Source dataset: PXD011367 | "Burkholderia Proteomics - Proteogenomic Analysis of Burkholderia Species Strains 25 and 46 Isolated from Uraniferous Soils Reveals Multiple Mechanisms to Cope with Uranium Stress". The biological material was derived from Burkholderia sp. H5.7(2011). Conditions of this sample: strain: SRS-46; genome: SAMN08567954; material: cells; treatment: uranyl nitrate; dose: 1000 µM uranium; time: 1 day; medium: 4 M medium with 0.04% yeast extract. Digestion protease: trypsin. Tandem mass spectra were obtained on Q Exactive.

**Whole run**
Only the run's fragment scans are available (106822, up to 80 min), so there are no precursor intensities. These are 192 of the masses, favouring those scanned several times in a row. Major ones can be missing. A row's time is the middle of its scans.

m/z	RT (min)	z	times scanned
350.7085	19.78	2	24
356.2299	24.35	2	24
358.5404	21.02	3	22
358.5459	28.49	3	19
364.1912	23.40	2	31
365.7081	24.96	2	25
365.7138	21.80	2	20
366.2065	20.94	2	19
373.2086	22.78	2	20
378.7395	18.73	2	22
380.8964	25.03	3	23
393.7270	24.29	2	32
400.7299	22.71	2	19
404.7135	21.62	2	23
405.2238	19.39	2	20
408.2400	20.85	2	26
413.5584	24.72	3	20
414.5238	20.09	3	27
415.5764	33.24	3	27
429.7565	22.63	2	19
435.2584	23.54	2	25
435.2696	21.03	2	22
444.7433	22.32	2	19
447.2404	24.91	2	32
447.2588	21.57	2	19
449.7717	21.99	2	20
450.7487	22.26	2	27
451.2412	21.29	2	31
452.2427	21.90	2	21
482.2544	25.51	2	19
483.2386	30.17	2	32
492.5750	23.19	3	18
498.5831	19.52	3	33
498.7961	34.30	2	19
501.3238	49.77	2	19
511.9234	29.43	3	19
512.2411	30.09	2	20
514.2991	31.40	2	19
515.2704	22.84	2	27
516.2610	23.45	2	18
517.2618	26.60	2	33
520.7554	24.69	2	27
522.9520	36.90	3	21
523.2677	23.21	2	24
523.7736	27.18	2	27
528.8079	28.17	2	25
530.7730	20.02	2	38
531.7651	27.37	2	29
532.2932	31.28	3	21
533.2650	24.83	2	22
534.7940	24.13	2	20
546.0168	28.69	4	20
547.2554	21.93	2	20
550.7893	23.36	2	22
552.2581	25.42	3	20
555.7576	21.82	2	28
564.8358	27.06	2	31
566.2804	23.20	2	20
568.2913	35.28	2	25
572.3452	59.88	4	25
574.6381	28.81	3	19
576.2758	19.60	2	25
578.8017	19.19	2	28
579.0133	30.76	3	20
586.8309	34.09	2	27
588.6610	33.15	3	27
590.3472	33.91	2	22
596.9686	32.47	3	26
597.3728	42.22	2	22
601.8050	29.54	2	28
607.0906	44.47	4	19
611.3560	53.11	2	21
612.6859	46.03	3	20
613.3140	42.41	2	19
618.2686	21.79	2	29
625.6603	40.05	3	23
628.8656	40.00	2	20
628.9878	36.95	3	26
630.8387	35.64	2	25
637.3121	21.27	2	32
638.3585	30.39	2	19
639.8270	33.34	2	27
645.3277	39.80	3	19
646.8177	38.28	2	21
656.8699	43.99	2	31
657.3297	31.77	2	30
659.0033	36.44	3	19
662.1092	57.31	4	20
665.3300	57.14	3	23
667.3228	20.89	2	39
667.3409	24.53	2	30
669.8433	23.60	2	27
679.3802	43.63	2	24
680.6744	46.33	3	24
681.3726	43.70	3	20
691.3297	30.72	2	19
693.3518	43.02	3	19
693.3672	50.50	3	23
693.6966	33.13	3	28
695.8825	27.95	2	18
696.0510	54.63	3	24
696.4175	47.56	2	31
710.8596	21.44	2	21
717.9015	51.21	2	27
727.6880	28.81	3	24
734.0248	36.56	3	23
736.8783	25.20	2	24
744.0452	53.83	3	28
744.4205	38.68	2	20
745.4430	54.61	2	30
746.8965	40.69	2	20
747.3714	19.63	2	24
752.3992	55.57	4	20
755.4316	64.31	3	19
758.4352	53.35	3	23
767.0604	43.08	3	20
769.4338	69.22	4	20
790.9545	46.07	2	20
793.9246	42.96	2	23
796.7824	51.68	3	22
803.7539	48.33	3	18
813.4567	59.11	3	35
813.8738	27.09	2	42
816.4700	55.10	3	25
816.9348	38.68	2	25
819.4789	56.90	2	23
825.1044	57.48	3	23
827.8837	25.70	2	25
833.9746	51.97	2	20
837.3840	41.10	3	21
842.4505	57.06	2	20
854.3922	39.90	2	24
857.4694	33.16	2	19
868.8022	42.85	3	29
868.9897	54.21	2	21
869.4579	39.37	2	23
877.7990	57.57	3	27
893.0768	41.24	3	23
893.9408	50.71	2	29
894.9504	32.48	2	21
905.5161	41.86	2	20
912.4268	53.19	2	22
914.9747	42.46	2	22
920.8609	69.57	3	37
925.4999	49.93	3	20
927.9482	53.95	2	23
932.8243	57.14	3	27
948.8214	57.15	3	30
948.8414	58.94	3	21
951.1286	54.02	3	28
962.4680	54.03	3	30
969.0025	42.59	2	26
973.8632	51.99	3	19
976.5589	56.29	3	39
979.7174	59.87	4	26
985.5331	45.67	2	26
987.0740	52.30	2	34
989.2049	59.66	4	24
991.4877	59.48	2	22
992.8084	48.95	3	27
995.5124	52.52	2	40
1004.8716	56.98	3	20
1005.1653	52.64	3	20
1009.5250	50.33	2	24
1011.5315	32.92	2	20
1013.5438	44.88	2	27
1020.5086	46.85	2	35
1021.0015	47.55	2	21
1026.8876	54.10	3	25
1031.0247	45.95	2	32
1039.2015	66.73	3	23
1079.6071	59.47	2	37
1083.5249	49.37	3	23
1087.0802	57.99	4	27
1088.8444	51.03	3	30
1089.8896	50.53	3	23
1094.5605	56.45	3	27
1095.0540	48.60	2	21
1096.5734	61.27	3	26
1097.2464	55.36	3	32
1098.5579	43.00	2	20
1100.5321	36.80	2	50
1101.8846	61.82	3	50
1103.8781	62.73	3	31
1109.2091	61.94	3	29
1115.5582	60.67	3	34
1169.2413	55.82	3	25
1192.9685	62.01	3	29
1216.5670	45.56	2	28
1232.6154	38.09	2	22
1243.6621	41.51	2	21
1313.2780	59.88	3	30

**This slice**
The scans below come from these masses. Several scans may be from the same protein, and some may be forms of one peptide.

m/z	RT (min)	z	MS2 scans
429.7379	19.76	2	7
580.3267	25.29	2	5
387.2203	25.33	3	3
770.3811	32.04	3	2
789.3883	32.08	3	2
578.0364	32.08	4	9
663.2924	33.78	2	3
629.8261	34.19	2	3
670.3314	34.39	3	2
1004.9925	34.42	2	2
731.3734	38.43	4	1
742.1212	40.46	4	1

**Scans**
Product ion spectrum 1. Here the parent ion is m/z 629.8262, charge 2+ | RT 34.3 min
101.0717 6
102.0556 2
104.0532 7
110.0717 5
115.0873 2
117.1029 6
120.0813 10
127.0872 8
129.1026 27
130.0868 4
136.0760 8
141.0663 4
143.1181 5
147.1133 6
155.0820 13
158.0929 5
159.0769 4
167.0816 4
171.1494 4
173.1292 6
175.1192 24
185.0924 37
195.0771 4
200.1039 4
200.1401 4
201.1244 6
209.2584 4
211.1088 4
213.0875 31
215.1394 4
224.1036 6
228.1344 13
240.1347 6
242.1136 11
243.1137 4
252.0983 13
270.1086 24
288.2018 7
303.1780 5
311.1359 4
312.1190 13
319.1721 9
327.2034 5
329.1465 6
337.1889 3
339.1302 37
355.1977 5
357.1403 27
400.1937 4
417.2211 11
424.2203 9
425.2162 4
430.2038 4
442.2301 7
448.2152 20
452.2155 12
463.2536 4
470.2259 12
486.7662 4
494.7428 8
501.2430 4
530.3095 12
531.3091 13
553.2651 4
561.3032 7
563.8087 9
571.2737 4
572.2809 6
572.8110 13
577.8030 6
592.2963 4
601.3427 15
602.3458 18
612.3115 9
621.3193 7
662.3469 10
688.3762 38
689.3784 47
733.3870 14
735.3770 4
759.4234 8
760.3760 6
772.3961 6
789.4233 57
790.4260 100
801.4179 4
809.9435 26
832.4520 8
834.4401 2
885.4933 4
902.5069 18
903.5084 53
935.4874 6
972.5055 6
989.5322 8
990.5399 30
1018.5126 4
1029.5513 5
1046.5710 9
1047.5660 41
Identified fragments: {"immonium Q": 101.07, "y1-NH3": 158.09, "y1": 175.12, "a2": 185.09, "b2-H2O": 195.08, "b2": 213.09, "a3": 242.11, "b3-H2O": 252.10, "b3": 270.11, "y2": 303.18, "a4": 329.15, "b4-H2O": 339.13, "PGSL internal": 355.20, "b4": 357.14, "y3-NH3": 400.19, "y3": 417.22, "a5": 442.23, "b5-H2O": 452.22, "b5": 470.23, "y4": 530.31, "b6-H2O": 553.27, "b6": 571.27, "y5": 601.34, "y6": 688.38, "y7-NH3": 772.40, "y7": 789.42, "y8": 902.51, "y9-NH3": 972.51, "y9": 989.53}
Top hit: DPGSLTSALNQR
Estimated probability: 99%
Protein: a variant or close relative of DUF541 domain-containing protein (WS90_17895, A0A103U581, Burkholderia cepacia)

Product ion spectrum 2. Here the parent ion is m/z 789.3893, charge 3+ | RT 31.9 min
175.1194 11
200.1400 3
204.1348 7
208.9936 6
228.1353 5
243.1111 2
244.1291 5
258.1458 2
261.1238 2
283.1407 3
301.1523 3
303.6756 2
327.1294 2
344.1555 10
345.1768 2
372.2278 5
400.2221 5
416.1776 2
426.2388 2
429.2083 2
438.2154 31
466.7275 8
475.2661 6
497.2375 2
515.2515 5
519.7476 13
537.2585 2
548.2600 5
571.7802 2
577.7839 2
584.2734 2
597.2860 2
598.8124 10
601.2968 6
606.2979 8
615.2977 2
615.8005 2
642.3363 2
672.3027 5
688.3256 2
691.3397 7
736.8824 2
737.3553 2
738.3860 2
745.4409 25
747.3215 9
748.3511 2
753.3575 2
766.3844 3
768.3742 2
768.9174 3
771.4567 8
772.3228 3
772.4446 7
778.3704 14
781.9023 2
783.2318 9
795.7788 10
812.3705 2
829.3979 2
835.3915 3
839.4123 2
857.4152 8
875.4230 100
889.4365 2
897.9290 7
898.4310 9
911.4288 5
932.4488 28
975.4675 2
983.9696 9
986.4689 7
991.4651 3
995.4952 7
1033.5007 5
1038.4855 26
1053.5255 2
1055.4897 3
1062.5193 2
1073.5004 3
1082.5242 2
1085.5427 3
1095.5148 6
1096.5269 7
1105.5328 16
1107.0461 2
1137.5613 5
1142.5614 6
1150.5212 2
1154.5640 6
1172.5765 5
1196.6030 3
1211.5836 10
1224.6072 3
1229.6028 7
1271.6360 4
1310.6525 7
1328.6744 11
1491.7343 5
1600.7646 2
Identified fragments: {"y2": 204.13, "b3": 244.13, "GVT internal": 258.15, "YP internal": 261.12, "b4-H2O": 283.14, "b4": 301.15, "SGVT internal": 345.18, "a5": 372.23, "b5": 400.22, "y8-H2O++": 429.21, "y8++": 438.22, "y4": 475.27, "FSVY internal": 497.24, "y9++": 519.75, "b12++": 571.78, "b13-H2O++": 606.30, "b13++": 615.30, "b13++ isotope": 615.80, "y6": 691.34, "b15-H2O++": 737.36, "b8": 766.38, "y7": 778.37, "b17-H2O++": 829.40, "y8-H2O": 857.42, "y8": 875.42, "y16++": 897.93, "y16++ isotope": 898.43, "y18-NH3++": 975.47, "y18++": 983.97, "b11": 995.50, "y19++": 1033.50, "y9": 1038.49, "b21-NH3++": 1073.50, "y21-H2O++": 1096.53, "y21++": 1105.53, "y10": 1137.56, "b12": 1142.56, "b13-H2O": 1211.58, "y11": 1224.61, "b13": 1229.60, "b14-H2O": 1310.65, "b14": 1328.67, "b15": 1491.73, "y15": 1600.76}
Top hit: GVSGVTAH(cam)TGAFSVYPSTDRDGK
Estimated probability: 90%
Protein: DUF541 domain-containing protein (WS90_17895, A0A103U581, Burkholderia cepacia)

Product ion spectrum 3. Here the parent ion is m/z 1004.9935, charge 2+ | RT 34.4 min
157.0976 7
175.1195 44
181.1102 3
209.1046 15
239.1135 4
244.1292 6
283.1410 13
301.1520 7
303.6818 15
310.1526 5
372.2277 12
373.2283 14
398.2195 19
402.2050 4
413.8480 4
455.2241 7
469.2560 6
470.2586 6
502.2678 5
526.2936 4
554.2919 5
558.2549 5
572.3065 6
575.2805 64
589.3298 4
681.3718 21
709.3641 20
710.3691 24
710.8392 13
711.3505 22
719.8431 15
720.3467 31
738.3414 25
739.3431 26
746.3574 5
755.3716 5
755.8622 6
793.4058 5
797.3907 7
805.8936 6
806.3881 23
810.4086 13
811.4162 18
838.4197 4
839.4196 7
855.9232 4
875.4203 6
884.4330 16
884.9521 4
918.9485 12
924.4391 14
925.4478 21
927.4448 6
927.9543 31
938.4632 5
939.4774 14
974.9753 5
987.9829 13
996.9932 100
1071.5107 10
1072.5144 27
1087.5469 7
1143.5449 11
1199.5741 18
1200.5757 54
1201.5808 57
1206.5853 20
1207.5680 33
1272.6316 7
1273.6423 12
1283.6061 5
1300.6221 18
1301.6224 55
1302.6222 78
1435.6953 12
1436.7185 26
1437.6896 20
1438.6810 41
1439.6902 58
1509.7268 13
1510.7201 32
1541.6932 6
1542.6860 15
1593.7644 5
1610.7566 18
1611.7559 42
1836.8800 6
Identified fragments: {"b2": 157.10, "y1": 175.12, "b3": 244.13, "b4-H2O": 283.14, "b4": 301.15, "TAH internal": 310.15, "b7-H2O": 554.29, "y5-NH3": 558.25, "b7": 572.31, "y5": 575.28, "a8": 681.37, "b8": 709.36, "y13-NH3++": 710.84, "y6": 738.34, "y14-NH3++": 746.36, "b9": 810.41, "y8": 924.44, "b11": 938.46, "y9": 1071.51, "y11": 1199.57, "y12-NH3": 1283.61, "y12": 1300.62, "y13": 1437.69}
Top hit: GVSGVTAHTGAFSVYPSTDR
Estimated probability: 99%
Protein: DUF541 domain-containing protein (WS90_17895, A0A103U581, Burkholderia cepacia)

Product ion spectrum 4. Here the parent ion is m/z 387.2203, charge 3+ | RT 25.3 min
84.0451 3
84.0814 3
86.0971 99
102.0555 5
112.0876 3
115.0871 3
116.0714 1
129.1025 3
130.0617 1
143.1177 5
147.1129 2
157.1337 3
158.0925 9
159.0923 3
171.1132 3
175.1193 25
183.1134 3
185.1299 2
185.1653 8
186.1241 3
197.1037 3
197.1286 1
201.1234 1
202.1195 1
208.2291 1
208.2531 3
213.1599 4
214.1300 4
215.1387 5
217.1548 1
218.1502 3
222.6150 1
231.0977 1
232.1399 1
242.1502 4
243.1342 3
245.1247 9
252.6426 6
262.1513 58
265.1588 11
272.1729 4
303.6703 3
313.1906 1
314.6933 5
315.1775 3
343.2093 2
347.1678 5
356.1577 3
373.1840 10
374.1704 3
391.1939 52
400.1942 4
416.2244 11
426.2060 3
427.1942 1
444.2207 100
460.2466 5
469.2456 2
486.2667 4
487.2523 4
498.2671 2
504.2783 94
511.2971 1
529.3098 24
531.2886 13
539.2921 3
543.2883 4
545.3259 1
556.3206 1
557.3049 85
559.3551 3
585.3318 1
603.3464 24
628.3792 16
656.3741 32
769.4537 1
Identified fragments: nothing assigned
Top hit: not identified

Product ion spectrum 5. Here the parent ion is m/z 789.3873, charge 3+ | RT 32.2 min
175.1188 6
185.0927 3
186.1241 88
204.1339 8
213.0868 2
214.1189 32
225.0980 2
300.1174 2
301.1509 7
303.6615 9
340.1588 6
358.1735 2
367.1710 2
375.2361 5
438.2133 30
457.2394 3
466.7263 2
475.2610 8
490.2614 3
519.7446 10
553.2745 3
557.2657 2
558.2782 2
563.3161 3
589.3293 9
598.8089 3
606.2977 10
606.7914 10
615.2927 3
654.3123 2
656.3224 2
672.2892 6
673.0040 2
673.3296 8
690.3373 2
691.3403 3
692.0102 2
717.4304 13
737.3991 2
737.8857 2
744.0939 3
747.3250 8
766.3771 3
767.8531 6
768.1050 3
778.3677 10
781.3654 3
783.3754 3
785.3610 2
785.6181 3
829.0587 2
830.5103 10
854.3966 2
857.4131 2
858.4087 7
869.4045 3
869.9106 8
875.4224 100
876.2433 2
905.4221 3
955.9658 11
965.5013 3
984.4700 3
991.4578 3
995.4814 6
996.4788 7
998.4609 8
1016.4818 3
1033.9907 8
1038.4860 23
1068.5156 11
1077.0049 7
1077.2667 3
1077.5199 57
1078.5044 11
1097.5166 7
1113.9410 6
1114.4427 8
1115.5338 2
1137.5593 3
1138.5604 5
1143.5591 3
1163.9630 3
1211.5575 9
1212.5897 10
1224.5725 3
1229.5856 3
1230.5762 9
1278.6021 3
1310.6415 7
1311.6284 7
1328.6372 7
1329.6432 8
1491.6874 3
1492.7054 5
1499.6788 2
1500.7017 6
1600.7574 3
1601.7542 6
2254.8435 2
The same precursor as scan 2 and at about the same time. A modification may sit on another residue here, which would move the fragments between the two sites. Shared peaks include scan 2's y6, y7, y8, y8++, y9, y9++, y10 and y15.
Identified fragments: {"PS internal": 185.09, "a2": 186.12, "y2": 204.13, "b2": 214.12, "b3": 301.15, "b4-H2O": 340.16, "b4": 358.17, "AHTG internal": 367.17, "y8++": 438.21, "b5": 457.24, "y4": 475.26, "y9++": 519.74, "PSTDR internal": 557.27, "b6": 558.28, "b13-H2O++": 606.30, "b13++": 615.29, "PSTDRD internal": 672.29, "y6-H2O": 673.33, "y6": 691.34, "b8": 766.38, "y7": 778.37, "precursor-H2O+++": 783.38, "y8-H2O": 857.41, "y8-NH3": 858.41, "y16++": 869.40, "y8": 875.42, "b11": 995.48, "y19-NH3++": 996.48, "y9": 1038.49, "y21-NH3++": 1068.52, "y21++": 1077.00, "y10": 1137.56, "b13-H2O": 1211.56, "y11": 1224.57, "b13": 1229.59, "b14-H2O": 1310.64, "b14": 1328.64, "b14 isotope": 1329.64, "y15": 1600.76}
Top hit: (cam)-GVSGVTAHTGAFSVYPSTDRDGK
Estimated probability: 70%
Protein: DUF541 domain-containing protein (WS90_17895, A0A103U581, Burkholderia cepacia), if the peptide is right

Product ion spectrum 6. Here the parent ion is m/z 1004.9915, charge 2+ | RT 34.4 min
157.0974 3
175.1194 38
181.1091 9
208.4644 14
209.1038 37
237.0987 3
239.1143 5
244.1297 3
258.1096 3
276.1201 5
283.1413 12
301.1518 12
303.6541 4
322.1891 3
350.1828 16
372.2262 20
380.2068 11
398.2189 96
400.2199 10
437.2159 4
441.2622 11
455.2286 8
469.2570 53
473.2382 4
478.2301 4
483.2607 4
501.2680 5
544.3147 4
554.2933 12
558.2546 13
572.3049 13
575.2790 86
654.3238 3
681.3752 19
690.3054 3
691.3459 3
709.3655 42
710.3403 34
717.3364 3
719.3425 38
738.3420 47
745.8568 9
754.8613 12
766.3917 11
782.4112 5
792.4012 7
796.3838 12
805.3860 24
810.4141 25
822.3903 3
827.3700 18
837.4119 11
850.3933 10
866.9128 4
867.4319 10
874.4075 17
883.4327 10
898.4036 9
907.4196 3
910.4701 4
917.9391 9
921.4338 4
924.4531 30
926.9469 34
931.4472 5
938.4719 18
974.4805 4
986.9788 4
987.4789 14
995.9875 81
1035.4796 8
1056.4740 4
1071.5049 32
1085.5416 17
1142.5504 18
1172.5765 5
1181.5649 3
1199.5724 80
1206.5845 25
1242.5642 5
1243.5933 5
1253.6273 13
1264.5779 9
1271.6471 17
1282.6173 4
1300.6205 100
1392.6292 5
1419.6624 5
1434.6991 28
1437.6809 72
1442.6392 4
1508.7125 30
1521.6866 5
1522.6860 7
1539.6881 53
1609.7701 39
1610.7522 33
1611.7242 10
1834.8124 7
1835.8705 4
The same precursor as scan 3 and at about the same time. The peaks in common include that scan's y1, y5, y6, y8, y9, y11, y12 and y13.
Identified fragments: {"b2": 157.10, "y1": 175.12, "AH-CO internal": 181.11, "AH internal": 209.10, "HT internal": 239.11, "b3": 244.13, "b4-H2O": 283.14, "b4": 301.15, "a5": 372.23, "b5": 400.22, "y4": 478.23, "b6-H2O": 483.26, "b6": 501.27, "b7-H2O": 554.29, "y5-NH3": 558.25, "b7": 572.30, "y5": 575.28, "b8": 709.37, "y13-H2O++": 710.34, "y13++": 719.34, "y6": 738.34, "y14-H2O++": 745.86, "y14++": 754.86, "b9-H2O": 792.40, "y15-H2O++": 796.38, "y15++": 805.39, "b9": 810.41, "y7": 837.41, "b10": 867.43, "y17++": 883.43, "y8-NH3": 907.42, "a11": 910.47, "b19++": 917.94, "y8": 924.45, "y18++": 926.95, "b11": 938.47, "precursor-H2O++": 995.99, "y9": 1071.50, "b12": 1085.54, "y10": 1142.55, "b13": 1172.58, "y11-H2O": 1181.56, "y11": 1199.57, "b14-H2O": 1253.63, "b14": 1271.65, "y12-H2O": 1282.62, "y12": 1300.62, "y13-H2O": 1419.66, "b15": 1434.70, "y13": 1437.68, "y14": 1508.71, "y15": 1609.77, "y18-NH3": 1835.87}
Top hit: GVSGVTAHTGAFSVYPSTDR
Estimated probability: 99%
Protein: DUF541 domain-containing protein (WS90_17895, A0A103U581, Burkholderia cepacia)

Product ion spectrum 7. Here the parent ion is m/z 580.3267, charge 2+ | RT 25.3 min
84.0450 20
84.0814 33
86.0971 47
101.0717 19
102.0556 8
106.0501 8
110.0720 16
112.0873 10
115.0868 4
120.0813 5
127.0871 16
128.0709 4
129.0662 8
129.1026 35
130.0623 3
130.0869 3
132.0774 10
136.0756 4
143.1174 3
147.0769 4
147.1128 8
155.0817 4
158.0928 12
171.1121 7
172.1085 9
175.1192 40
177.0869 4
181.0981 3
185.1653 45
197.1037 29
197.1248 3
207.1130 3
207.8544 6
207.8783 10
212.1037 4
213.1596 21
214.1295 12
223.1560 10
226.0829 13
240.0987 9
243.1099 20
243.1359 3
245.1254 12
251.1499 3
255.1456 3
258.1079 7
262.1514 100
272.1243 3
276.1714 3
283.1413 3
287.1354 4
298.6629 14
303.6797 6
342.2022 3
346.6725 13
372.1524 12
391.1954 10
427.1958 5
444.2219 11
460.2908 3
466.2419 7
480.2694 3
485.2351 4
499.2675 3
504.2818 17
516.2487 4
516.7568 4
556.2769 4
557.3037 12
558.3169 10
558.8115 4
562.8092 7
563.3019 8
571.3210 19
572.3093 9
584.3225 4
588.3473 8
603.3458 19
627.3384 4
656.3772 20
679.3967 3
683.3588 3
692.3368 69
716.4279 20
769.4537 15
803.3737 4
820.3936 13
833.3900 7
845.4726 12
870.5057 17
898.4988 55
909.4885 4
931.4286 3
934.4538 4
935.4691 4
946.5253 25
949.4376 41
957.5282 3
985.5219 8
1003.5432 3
Identified fragments: nothing assigned
Top hit: no peptide assigned

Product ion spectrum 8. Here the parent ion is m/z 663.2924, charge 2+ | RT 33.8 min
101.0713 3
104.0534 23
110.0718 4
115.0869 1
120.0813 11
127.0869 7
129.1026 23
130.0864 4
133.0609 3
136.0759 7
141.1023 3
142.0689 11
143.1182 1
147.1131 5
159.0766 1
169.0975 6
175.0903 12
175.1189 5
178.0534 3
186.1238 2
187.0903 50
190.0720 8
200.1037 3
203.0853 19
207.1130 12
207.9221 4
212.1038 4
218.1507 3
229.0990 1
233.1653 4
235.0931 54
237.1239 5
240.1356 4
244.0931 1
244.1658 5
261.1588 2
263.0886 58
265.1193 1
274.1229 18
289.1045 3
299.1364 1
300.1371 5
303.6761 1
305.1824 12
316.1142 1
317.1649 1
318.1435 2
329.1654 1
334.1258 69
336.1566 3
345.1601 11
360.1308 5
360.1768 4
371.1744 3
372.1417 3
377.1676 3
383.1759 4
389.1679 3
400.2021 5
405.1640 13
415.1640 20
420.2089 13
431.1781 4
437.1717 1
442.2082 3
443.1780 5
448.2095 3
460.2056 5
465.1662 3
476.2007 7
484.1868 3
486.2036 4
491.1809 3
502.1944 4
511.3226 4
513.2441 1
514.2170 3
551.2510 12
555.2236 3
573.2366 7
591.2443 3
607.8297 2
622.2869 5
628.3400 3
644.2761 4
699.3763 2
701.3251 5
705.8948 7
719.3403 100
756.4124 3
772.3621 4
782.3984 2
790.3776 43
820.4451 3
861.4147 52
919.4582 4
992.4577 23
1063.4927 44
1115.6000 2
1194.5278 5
Identified fragments: {"immonium M": 104.05, "y1-H2O": 129.10, "y1-NH3": 130.09, "AP-CO internal": 141.10, "y1": 147.11, "SA internal": 159.08, "AP internal": 169.10, "MA-CO internal": 175.09, "MA internal": 203.09, "y2": 218.15, "a2": 235.09, "AAP internal": 240.14, "b2": 263.09, "AMA internal": 274.12, "PAM internal": 300.14, "y3": 305.18, "b3-H2O": 316.11, "b3": 334.13, "AMAA internal": 345.16, "y7++": 360.18, "MAAP internal": 371.17, "MAMA internal": 405.16, "PAMD internal": 415.16, "y4": 420.21, "a4": 437.17, "b4": 465.17, "PAMDS internal": 502.19, "y5": 551.25, "PAMDSA internal": 573.24, "y6": 622.29, "y7-H2O": 701.33, "y7": 719.34, "y8-H2O": 772.36, "y8": 790.38, "y9": 861.41, "y10": 992.46, "y11": 1063.49, "y12": 1194.53}
Top hit: MMAMAAPAMDSAK
Estimated probability: 99%
Protein: a variant or close relative of DUF541 domain-containing protein (WS90_17895, A0A103U581, Burkholderia cepacia)

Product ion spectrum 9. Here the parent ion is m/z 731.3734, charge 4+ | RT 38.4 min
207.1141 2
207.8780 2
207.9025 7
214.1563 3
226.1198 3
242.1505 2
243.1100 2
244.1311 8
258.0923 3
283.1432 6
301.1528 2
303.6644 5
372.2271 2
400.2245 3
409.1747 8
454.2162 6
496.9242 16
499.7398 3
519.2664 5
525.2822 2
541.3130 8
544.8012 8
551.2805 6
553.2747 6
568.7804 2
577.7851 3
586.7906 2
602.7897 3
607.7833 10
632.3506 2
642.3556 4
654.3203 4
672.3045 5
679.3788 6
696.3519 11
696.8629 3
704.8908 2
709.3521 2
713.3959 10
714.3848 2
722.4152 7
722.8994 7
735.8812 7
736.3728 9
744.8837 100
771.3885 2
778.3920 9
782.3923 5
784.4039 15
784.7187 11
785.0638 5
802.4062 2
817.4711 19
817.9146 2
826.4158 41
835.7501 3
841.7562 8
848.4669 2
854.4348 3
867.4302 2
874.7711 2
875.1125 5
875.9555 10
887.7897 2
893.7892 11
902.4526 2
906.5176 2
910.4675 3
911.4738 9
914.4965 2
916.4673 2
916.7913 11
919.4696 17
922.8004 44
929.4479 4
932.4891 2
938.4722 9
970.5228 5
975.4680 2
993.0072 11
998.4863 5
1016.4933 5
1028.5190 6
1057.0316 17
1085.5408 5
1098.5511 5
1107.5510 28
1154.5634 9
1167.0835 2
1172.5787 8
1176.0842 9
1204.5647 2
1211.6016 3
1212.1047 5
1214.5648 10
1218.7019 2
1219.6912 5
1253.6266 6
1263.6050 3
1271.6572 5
Compared with scan 2, this peptide measures about 556.32 Da heavier. The peaks in common include that scan's b3, b4 and b5. Moved by the same mass, divided by the ion's charge: that scan's y16++ to 1176.08 (y21++ here).
Identified fragments: {"b3-H2O": 226.12, "b3": 244.13, "b4-H2O": 283.14, "b4": 301.15, "a5": 372.23, "b5": 400.22, "y13+++": 496.92, "y4": 519.27, "y9++": 544.80, "y14+++": 551.28, "b13-H2O++": 577.79, "b13++": 586.79, "y5": 632.35, "y12++": 696.35, "b8": 709.35, "y13-H2O++": 735.88, "y13-NH3++": 736.37, "y13++": 744.88, "y21+++": 784.40, "y7": 817.47, "y14-NH3++": 817.91, "y14++": 826.42, "y23+++": 841.76, "b10": 867.43, "y24+++": 874.77, "y24+++ isotope": 875.11, "y15++": 875.96, "y25+++": 893.79, "y16-H2O++": 910.47, "y8-H2O": 914.50, "b27+++": 916.79, "y16++": 919.47, "y26+++": 922.80, "y8": 932.49, "b11": 938.47, "y17++": 993.01, "y18++": 1028.52, "y19++": 1057.03, "b12": 1085.54, "y20-H2O++": 1098.55, "y20++": 1107.55, "b13-H2O": 1154.56, "y21-H2O++": 1167.08, "b13": 1172.58, "y21++": 1176.08, "y22++": 1211.60, "y22++ isotope": 1212.10, "b14-H2O": 1253.63, "b14": 1271.66}
Top hit: GVSGVTAHTGAFSVYPSTDRDGKISAWR
Estimated probability: 99%
Protein: DUF541 domain-containing protein (WS90_17895, A0A103U581, Burkholderia cepacia)

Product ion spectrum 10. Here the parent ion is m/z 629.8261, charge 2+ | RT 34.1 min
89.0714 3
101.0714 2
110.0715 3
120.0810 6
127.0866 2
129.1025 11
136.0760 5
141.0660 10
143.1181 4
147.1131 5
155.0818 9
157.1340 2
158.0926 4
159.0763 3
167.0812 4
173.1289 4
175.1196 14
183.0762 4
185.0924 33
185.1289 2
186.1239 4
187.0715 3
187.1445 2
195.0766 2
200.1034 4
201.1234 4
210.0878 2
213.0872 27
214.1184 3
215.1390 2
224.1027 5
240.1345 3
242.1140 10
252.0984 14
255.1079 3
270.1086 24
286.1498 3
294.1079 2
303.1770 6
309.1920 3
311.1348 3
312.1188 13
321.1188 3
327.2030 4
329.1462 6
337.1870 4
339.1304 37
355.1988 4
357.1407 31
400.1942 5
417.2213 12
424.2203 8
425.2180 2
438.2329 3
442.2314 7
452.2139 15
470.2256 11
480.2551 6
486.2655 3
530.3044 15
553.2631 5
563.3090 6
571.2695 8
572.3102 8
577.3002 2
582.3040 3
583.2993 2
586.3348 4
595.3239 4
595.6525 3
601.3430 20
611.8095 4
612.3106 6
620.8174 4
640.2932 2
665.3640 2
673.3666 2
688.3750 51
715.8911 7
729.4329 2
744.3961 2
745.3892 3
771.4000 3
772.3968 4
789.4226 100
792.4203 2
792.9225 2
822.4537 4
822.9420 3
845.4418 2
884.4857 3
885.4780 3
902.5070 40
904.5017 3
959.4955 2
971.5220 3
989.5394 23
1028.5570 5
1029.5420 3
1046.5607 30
The same precursor as scan 1 and at about the same time. Recurring here: that scan's y2, y3, y4, y5, y6, y7, y8 and y9.
Identified fragments: {"immonium Q": 101.07, "PG-CO internal": 127.09, "SA-H2O internal": 141.07, "PG internal": 155.08, "AL-CO internal": 157.13, "y1-NH3": 158.09, "SA internal": 159.08, "SL-CO internal": 173.13, "y1": 175.12, "a2": 185.09, "AL internal": 185.13, "LT-CO internal": 187.14, "b2-H2O": 195.08, "SL internal": 201.12, "b2": 213.09, "LT internal": 215.14, "a3": 242.11, "b3-H2O": 252.10, "b3": 270.11, "y2-NH3": 286.15, "y2": 303.18, "a4": 329.15, "b4-H2O": 339.13, "PGSL internal": 355.20, "b4": 357.14, "y3-NH3": 400.19, "y3": 417.22, "a5": 442.23, "b5-H2O": 452.21, "b5": 470.23, "y9-H2O++": 486.27, "y4": 530.30, "b6-H2O": 553.26, "y11-H2O++": 563.31, "b6": 571.27, "y11++": 572.31, "y5": 601.34, "precursor-H2O++": 620.82, "b7-H2O": 640.29, "y6": 688.38, "y7-NH3": 772.40, "y7": 789.42, "y8-NH3": 885.48, "y8": 902.51, "y9-H2O": 971.52, "y9": 989.54, "y10-H2O": 1028.56, "y10-NH3": 1029.54, "y10": 1046.56}
Top hit: DPGSLTSALNQR
Estimated probability: 99%
Protein: a variant or close relative of DUF541 domain-containing protein (WS90_17895, A0A103U581, Burkholderia cepacia)

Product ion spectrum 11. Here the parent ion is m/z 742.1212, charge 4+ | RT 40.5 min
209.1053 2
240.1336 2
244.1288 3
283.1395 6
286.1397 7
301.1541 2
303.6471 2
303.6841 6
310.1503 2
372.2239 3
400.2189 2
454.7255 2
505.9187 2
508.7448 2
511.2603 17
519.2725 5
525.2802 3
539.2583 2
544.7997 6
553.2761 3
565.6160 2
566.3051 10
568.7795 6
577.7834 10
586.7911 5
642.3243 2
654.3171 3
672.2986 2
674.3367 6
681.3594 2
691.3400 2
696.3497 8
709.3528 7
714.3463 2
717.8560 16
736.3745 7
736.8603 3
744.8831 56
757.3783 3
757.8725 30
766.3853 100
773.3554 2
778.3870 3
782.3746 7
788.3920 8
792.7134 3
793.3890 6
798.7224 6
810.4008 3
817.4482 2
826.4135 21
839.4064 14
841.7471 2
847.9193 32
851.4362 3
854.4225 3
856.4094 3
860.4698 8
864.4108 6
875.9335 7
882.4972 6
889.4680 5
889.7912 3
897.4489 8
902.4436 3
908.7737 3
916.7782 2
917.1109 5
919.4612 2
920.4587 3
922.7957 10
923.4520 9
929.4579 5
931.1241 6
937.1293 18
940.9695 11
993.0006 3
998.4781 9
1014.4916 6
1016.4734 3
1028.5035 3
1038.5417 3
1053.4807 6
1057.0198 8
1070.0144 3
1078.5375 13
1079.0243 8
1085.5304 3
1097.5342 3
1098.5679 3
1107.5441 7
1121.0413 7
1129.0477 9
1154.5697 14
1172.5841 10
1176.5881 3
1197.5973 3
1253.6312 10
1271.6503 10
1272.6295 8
Relative to scan 9, the neutral mass is about 42.99 Da heavier. Shared peaks include that scan's b4, b5, b8, b12, b13, b13++, b14 and y4. Moved by the same mass, divided by the ion's charge: scan 9's b27+++ to 931.12, y7 to 860.47, y9++ to 566.31, y13+++ to 511.26, y14++ to 847.92.
Identified fragments: {"AH internal": 209.11, "b3": 244.13, "b4-H2O": 283.14, "PST internal": 286.14, "b4": 301.15, "TAH internal": 310.15, "a5": 372.22, "b5": 400.22, "y13+++": 511.26, "y4": 519.27, "y14+++": 565.62, "y9++": 566.31, "b13-H2O++": 577.78, "b13++": 586.79, "PSTDRD internal": 672.30, "y11++": 674.34, "b8-H2O": 691.34, "b8": 709.35, "b15++": 717.86, "b16-H2O++": 757.38, "y13-NH3++": 757.87, "b16++": 766.39, "y21+++": 798.72, "b9": 810.40, "y14-NH3++": 839.41, "y14++": 847.92, "y7": 860.47, "y15++": 897.45, "b11-H2O": 920.46, "b27+++": 931.12, "y26+++": 937.13, "y16++": 940.97, "y17++": 1014.49, "b21++": 1053.48, "y19-NH3++": 1070.01, "y19++": 1078.54, "b12": 1085.53, "y20++": 1129.05, "b13-H2O": 1154.57, "b13": 1172.58, "y21++": 1197.60, "b14-H2O": 1253.63, "b14": 1271.65}
Top hit: GVSGVTAHTGAFSVYPSTDRDGK(carb)ISAWR
Estimated probability: 85%
Protein: DUF541 domain-containing protein (WS90_17895, A0A103U581, Burkholderia cepacia)

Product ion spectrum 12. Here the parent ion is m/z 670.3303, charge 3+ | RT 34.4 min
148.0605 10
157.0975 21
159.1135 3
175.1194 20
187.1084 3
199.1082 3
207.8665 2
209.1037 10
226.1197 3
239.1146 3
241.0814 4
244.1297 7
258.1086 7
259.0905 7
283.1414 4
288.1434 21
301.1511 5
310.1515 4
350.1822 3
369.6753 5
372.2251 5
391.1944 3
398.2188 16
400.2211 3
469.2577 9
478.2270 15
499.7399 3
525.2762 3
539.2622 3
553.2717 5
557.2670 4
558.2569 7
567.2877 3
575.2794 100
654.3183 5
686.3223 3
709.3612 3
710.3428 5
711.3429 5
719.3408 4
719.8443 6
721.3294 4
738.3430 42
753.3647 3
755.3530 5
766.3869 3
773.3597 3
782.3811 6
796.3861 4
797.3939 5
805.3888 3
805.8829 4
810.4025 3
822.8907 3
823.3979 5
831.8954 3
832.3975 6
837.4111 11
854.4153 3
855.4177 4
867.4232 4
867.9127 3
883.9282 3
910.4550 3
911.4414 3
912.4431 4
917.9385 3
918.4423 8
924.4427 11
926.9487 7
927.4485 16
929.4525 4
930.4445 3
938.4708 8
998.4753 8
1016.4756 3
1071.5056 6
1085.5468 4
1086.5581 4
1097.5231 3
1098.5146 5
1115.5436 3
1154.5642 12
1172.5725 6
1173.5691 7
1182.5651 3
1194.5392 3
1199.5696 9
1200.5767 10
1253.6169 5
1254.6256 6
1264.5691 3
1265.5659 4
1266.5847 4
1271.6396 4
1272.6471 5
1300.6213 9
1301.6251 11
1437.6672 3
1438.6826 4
Same neutral mass as scan 6, in a different charge state and at about the same time. Recurring here: that scan's y8, y9, y11, y12, y13, y13++, y15++ and y18++.
Identified fragments: {"b2": 157.10, "VS-CO internal": 159.11, "y1": 175.12, "VS internal": 187.11, "AH internal": 209.10, "b3-H2O": 226.12, "HT internal": 239.11, "b3": 244.13, "b4-H2O": 283.14, "y5++": 288.14, "b4": 301.15, "TAH internal": 310.15, "y6++": 369.68, "a5": 372.23, "y3": 391.19, "b5": 400.22, "y4": 478.23, "y5-H2O": 557.27, "y5-NH3": 558.26, "y5": 575.28, "b8": 709.36, "y13-H2O++": 710.34, "y13++": 719.34, "y13++ isotope": 719.84, "y6": 738.34, "b16++": 766.39, "y15-H2O++": 796.39, "y15++": 805.39, "y7": 837.41, "b19++": 917.94, "y8": 924.44, "y18++": 926.95, "b11": 938.47, "y9": 1071.51, "b12": 1085.55, "b12 isotope": 1086.56, "b13-H2O": 1154.56, "b13": 1172.57, "b13 isotope": 1173.57, "y11": 1199.57, "y11 isotope": 1200.58, "b14": 1271.64, "b14 isotope": 1272.65, "y12": 1300.62, "y12 isotope": 1301.63, "y13": 1437.67, "y13 isotope": 1438.68}
Top hit: GVSGVTAHTGAFSVYPSTDR
Estimated probability: 99%
Protein: DUF541 domain-containing protein (WS90_17895, A0A103U581, Burkholderia cepacia)

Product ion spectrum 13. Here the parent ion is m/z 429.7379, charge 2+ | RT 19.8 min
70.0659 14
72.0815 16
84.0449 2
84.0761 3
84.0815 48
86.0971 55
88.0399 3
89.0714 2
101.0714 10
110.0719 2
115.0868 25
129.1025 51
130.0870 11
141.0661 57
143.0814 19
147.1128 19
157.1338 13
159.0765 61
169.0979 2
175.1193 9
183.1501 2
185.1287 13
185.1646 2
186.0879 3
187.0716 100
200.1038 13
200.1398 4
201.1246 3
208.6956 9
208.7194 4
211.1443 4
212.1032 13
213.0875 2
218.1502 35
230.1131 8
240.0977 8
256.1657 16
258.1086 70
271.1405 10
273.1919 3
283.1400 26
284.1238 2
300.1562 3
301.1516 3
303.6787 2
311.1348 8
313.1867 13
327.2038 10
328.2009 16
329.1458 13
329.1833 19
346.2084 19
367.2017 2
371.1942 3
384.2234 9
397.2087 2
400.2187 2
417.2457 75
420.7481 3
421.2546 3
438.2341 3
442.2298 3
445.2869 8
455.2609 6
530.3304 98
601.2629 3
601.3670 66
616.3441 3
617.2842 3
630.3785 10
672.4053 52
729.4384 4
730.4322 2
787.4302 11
Identified fragments: {"immonium Q-NH3": 84.04, "immonium K-NH3": 84.08, "immonium L/I": 86.10, "immonium D": 88.04, "immonium Q": 101.07, "AA-CO internal": 115.09, "y1-H2O": 129.10, "y1-NH3": 130.09, "AA internal": 143.08, "y1": 147.11, "AL-CO internal": 157.13, "a2": 159.08, "AL internal": 185.13, "b2": 187.07, "AQ internal": 200.10, "y2-H2O": 200.14, "y2-NH3": 201.12, "y2": 218.15, "a3": 230.11, "b3-H2O": 240.10, "AAL internal": 256.17, "b3": 258.11, "AQA internal": 271.14, "a4": 301.15, "b4-H2O": 311.13, "LAQ internal": 313.19, "AALA internal": 327.20, "y3-H2O": 328.20, "b4": 329.15, "y3-NH3": 329.18, "y3": 346.21, "DAAL internal": 371.19, "ALAQ internal": 384.22, "y4-NH3": 400.22, "y4": 417.25, "b5": 442.23, "y5": 530.33, "y6": 601.37, "y7": 672.41, "y8": 787.43}
Top hit: ADAALAQAK
Estimated probability: 99%
Protein: a variant or close relative of DUF541 domain-containing protein (WS90_17895, A0A103U581, Burkholderia cepacia)

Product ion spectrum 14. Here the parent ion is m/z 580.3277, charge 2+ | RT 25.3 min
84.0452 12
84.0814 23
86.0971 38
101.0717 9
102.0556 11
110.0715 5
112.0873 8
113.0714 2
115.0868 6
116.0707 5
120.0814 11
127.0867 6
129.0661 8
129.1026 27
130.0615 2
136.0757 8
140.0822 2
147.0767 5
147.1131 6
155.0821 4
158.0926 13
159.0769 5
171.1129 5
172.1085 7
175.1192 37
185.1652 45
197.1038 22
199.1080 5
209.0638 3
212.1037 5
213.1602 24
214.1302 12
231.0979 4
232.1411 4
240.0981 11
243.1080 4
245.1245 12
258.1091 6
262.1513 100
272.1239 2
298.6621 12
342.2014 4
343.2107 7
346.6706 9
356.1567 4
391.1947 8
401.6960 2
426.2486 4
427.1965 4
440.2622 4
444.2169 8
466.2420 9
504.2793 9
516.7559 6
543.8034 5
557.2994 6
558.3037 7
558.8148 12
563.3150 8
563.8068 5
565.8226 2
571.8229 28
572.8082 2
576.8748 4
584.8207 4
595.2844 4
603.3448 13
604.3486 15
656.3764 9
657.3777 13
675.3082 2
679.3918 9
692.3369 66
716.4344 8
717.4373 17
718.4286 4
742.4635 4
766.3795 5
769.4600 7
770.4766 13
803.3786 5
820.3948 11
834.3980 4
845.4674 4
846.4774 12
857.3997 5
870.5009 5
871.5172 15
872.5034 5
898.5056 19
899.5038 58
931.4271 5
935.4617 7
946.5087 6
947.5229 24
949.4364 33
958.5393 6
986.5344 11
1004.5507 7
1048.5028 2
Identified fragments: nothing assigned
Top hit: no peptide assigned

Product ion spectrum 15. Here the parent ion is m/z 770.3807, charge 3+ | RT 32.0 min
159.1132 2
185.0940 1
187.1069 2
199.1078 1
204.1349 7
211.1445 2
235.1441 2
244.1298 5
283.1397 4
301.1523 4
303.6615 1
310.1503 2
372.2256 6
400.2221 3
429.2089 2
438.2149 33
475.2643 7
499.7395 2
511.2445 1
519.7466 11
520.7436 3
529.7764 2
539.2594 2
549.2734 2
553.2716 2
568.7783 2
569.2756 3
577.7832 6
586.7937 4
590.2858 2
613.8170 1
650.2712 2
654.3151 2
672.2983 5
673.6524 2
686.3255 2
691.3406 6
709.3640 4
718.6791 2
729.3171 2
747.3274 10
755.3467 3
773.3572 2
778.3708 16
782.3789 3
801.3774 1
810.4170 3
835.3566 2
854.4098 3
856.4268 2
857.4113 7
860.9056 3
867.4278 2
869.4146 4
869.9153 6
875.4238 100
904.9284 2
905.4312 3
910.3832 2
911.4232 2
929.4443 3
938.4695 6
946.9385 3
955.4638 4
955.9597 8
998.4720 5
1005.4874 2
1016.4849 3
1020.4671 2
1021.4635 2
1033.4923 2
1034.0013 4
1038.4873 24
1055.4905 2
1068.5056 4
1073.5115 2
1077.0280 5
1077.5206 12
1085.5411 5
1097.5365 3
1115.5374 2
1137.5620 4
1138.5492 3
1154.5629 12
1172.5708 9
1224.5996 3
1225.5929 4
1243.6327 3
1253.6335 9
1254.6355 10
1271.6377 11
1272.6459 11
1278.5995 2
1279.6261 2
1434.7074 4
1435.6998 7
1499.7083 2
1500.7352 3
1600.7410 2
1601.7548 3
Compared with scan 2, the neutral mass is about 57.03 Da lighter. Recurring here: scan 2's y7, y8, y8++, y9, y9++, y10, y11 and y15. Shifted by that mass, divided by the ion's charge: scan 2's b8 to 709.36, b11 to 938.47, b12 to 1085.54, b13 to 1172.57, b13++ to 586.79.
Identified fragments: {"PS internal": 185.09, "y2-NH3": 187.11, "y2": 204.13, "b3": 244.13, "b4-H2O": 283.14, "b4": 301.15, "TAH internal": 310.15, "a5": 372.23, "b5": 400.22, "y8-H2O++": 429.21, "y8++": 438.21, "y4": 475.26, "y9++": 519.75, "y10++": 569.28, "b13-H2O++": 577.78, "b13++": 586.79, "y5": 590.29, "PSTDRD internal": 672.30, "y12++": 686.33, "y6": 691.34, "b8": 709.36, "y7": 778.37, "b9": 810.42, "y8-H2O": 857.41, "y16-NH3++": 860.91, "b10": 867.43, "y16++": 869.41, "y16++ isotope": 869.92, "y8": 875.42, "y17++": 904.93, "y17++ isotope": 905.43, "b11": 938.47, "y18-NH3++": 946.94, "y18++": 955.46, "y18++ isotope": 955.96, "y9-H2O": 1020.47, "y9-NH3": 1021.46, "y20++": 1033.49, "y20++ isotope": 1034.00, "y9": 1038.49, "y21-NH3++": 1068.51, "b22-NH3++": 1073.51, "y21++": 1077.03, "y21++ isotope": 1077.52, "b12": 1085.54, "y10": 1137.56, "b13-H2O": 1154.56, "b13": 1172.57, "y11": 1224.60, "y11 isotope": 1225.59, "b14-H2O": 1253.63, "b14-H2O isotope": 1254.64, "b14": 1271.64, "b14 isotope": 1272.65, "b15": 1434.71, "b15 isotope": 1435.70, "y14": 1499.71, "y15": 1600.74, "y15 isotope": 1601.75}
Top hit: GVSGVTAHTGAFSVYPSTDRDGK
Estimated probability: 99%
Protein: DUF541 domain-containing protein (WS90_17895, A0A103U581, Burkholderia cepacia)

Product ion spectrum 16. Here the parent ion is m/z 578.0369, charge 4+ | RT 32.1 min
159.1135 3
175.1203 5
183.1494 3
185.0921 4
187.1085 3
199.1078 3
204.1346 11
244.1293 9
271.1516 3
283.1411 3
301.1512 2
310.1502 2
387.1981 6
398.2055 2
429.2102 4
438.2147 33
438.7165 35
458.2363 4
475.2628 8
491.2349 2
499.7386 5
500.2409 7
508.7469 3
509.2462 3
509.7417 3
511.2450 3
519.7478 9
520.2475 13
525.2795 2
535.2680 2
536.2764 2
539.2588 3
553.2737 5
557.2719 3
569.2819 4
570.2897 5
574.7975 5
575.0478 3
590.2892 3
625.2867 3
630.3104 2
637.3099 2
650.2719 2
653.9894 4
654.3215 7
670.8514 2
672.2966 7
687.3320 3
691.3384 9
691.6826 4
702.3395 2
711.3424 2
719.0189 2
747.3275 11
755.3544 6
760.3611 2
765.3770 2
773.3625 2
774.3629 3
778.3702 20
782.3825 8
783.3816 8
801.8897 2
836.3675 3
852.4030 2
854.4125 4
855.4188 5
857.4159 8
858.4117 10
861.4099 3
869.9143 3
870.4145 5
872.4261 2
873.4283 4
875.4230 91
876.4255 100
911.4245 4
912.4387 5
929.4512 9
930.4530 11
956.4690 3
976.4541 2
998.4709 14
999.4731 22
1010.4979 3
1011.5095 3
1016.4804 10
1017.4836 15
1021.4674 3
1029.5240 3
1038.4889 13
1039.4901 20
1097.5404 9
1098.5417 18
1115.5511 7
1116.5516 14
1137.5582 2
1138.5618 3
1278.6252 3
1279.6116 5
The same neutral mass as scan 15, in a different charge state and at about the same time. Shared peaks include that scan's y6, y7, y8, y8++, y9, y9++, y10 and y10++.
Identified fragments: {"y2-NH3": 187.11, "y2": 204.13, "b3": 244.13, "b4-H2O": 283.14, "b4": 301.15, "TAH internal": 310.15, "y8-H2O++": 429.21, "y8++": 438.21, "y8++ isotope": 438.72, "y4-NH3": 458.24, "y4": 475.26, "y9++": 519.75, "PSTDR internal": 557.27, "y10++": 569.28, "y5": 590.29, "y18+++": 637.31, "PSTDRD internal": 672.30, "y6": 691.34, "y7-H2O": 760.36, "y7": 778.37, "y8-H2O": 857.42, "y8": 875.42, "y8 isotope": 876.43, "y9-NH3": 1021.47, "y9": 1038.49, "y10": 1137.56, "y10 isotope": 1138.56}
Top hit: GVSGVTAHTGAFSVYPSTDRDGK
Estimated probability: 99%
Protein: DUF541 domain-containing protein (WS90_17895, A0A103U581, Burkholderia cepacia)

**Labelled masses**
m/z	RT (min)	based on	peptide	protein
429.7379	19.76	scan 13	ADAALAQAK	a variant or close relative of DUF541 domain-containing protein (A0A103U581)
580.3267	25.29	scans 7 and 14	no label	-
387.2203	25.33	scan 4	no label	-
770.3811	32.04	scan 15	GVSGVTAHTGAFSVYPSTDRDGK	DUF541 domain-containing protein (A0A103U581)
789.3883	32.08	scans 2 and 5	GVSGVTAH(cam)TGAFSVYPSTDRDGK	DUF541 domain-containing protein (A0A103U581)
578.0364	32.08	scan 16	GVSGVTAHTGAFSVYPSTDRDGK	DUF541 domain-containing protein (A0A103U581)
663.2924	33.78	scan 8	MMAMAAPAMDSAK	a variant or close relative of DUF541 domain-containing protein (A0A103U581)
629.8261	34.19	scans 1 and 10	DPGSLTSALNQR	a variant or close relative of DUF541 domain-containing protein (A0A103U581)
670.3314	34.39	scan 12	GVSGVTAHTGAFSVYPSTDR	DUF541 domain-containing protein (A0A103U581)
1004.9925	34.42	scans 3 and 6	GVSGVTAHTGAFSVYPSTDR	DUF541 domain-containing protein (A0A103U581)
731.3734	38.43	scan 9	GVSGVTAHTGAFSVYPSTDRDGKISAWR	DUF541 domain-containing protein (A0A103U581)
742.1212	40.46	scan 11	GVSGVTAHTGAFSVYPSTDRDGK(carb)ISAWR	DUF541 domain-containing protein (A0A103U581)

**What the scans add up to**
- Scans 1, 2, 3, 6, 8, 9, 10, 11, 12, 13, 15 and 16: 6 peptides of DUF541 domain-containing protein (WS90_17895, A0A103U581, Burkholderia cepacia) or of its close relatives. Scan 5 may belong here too.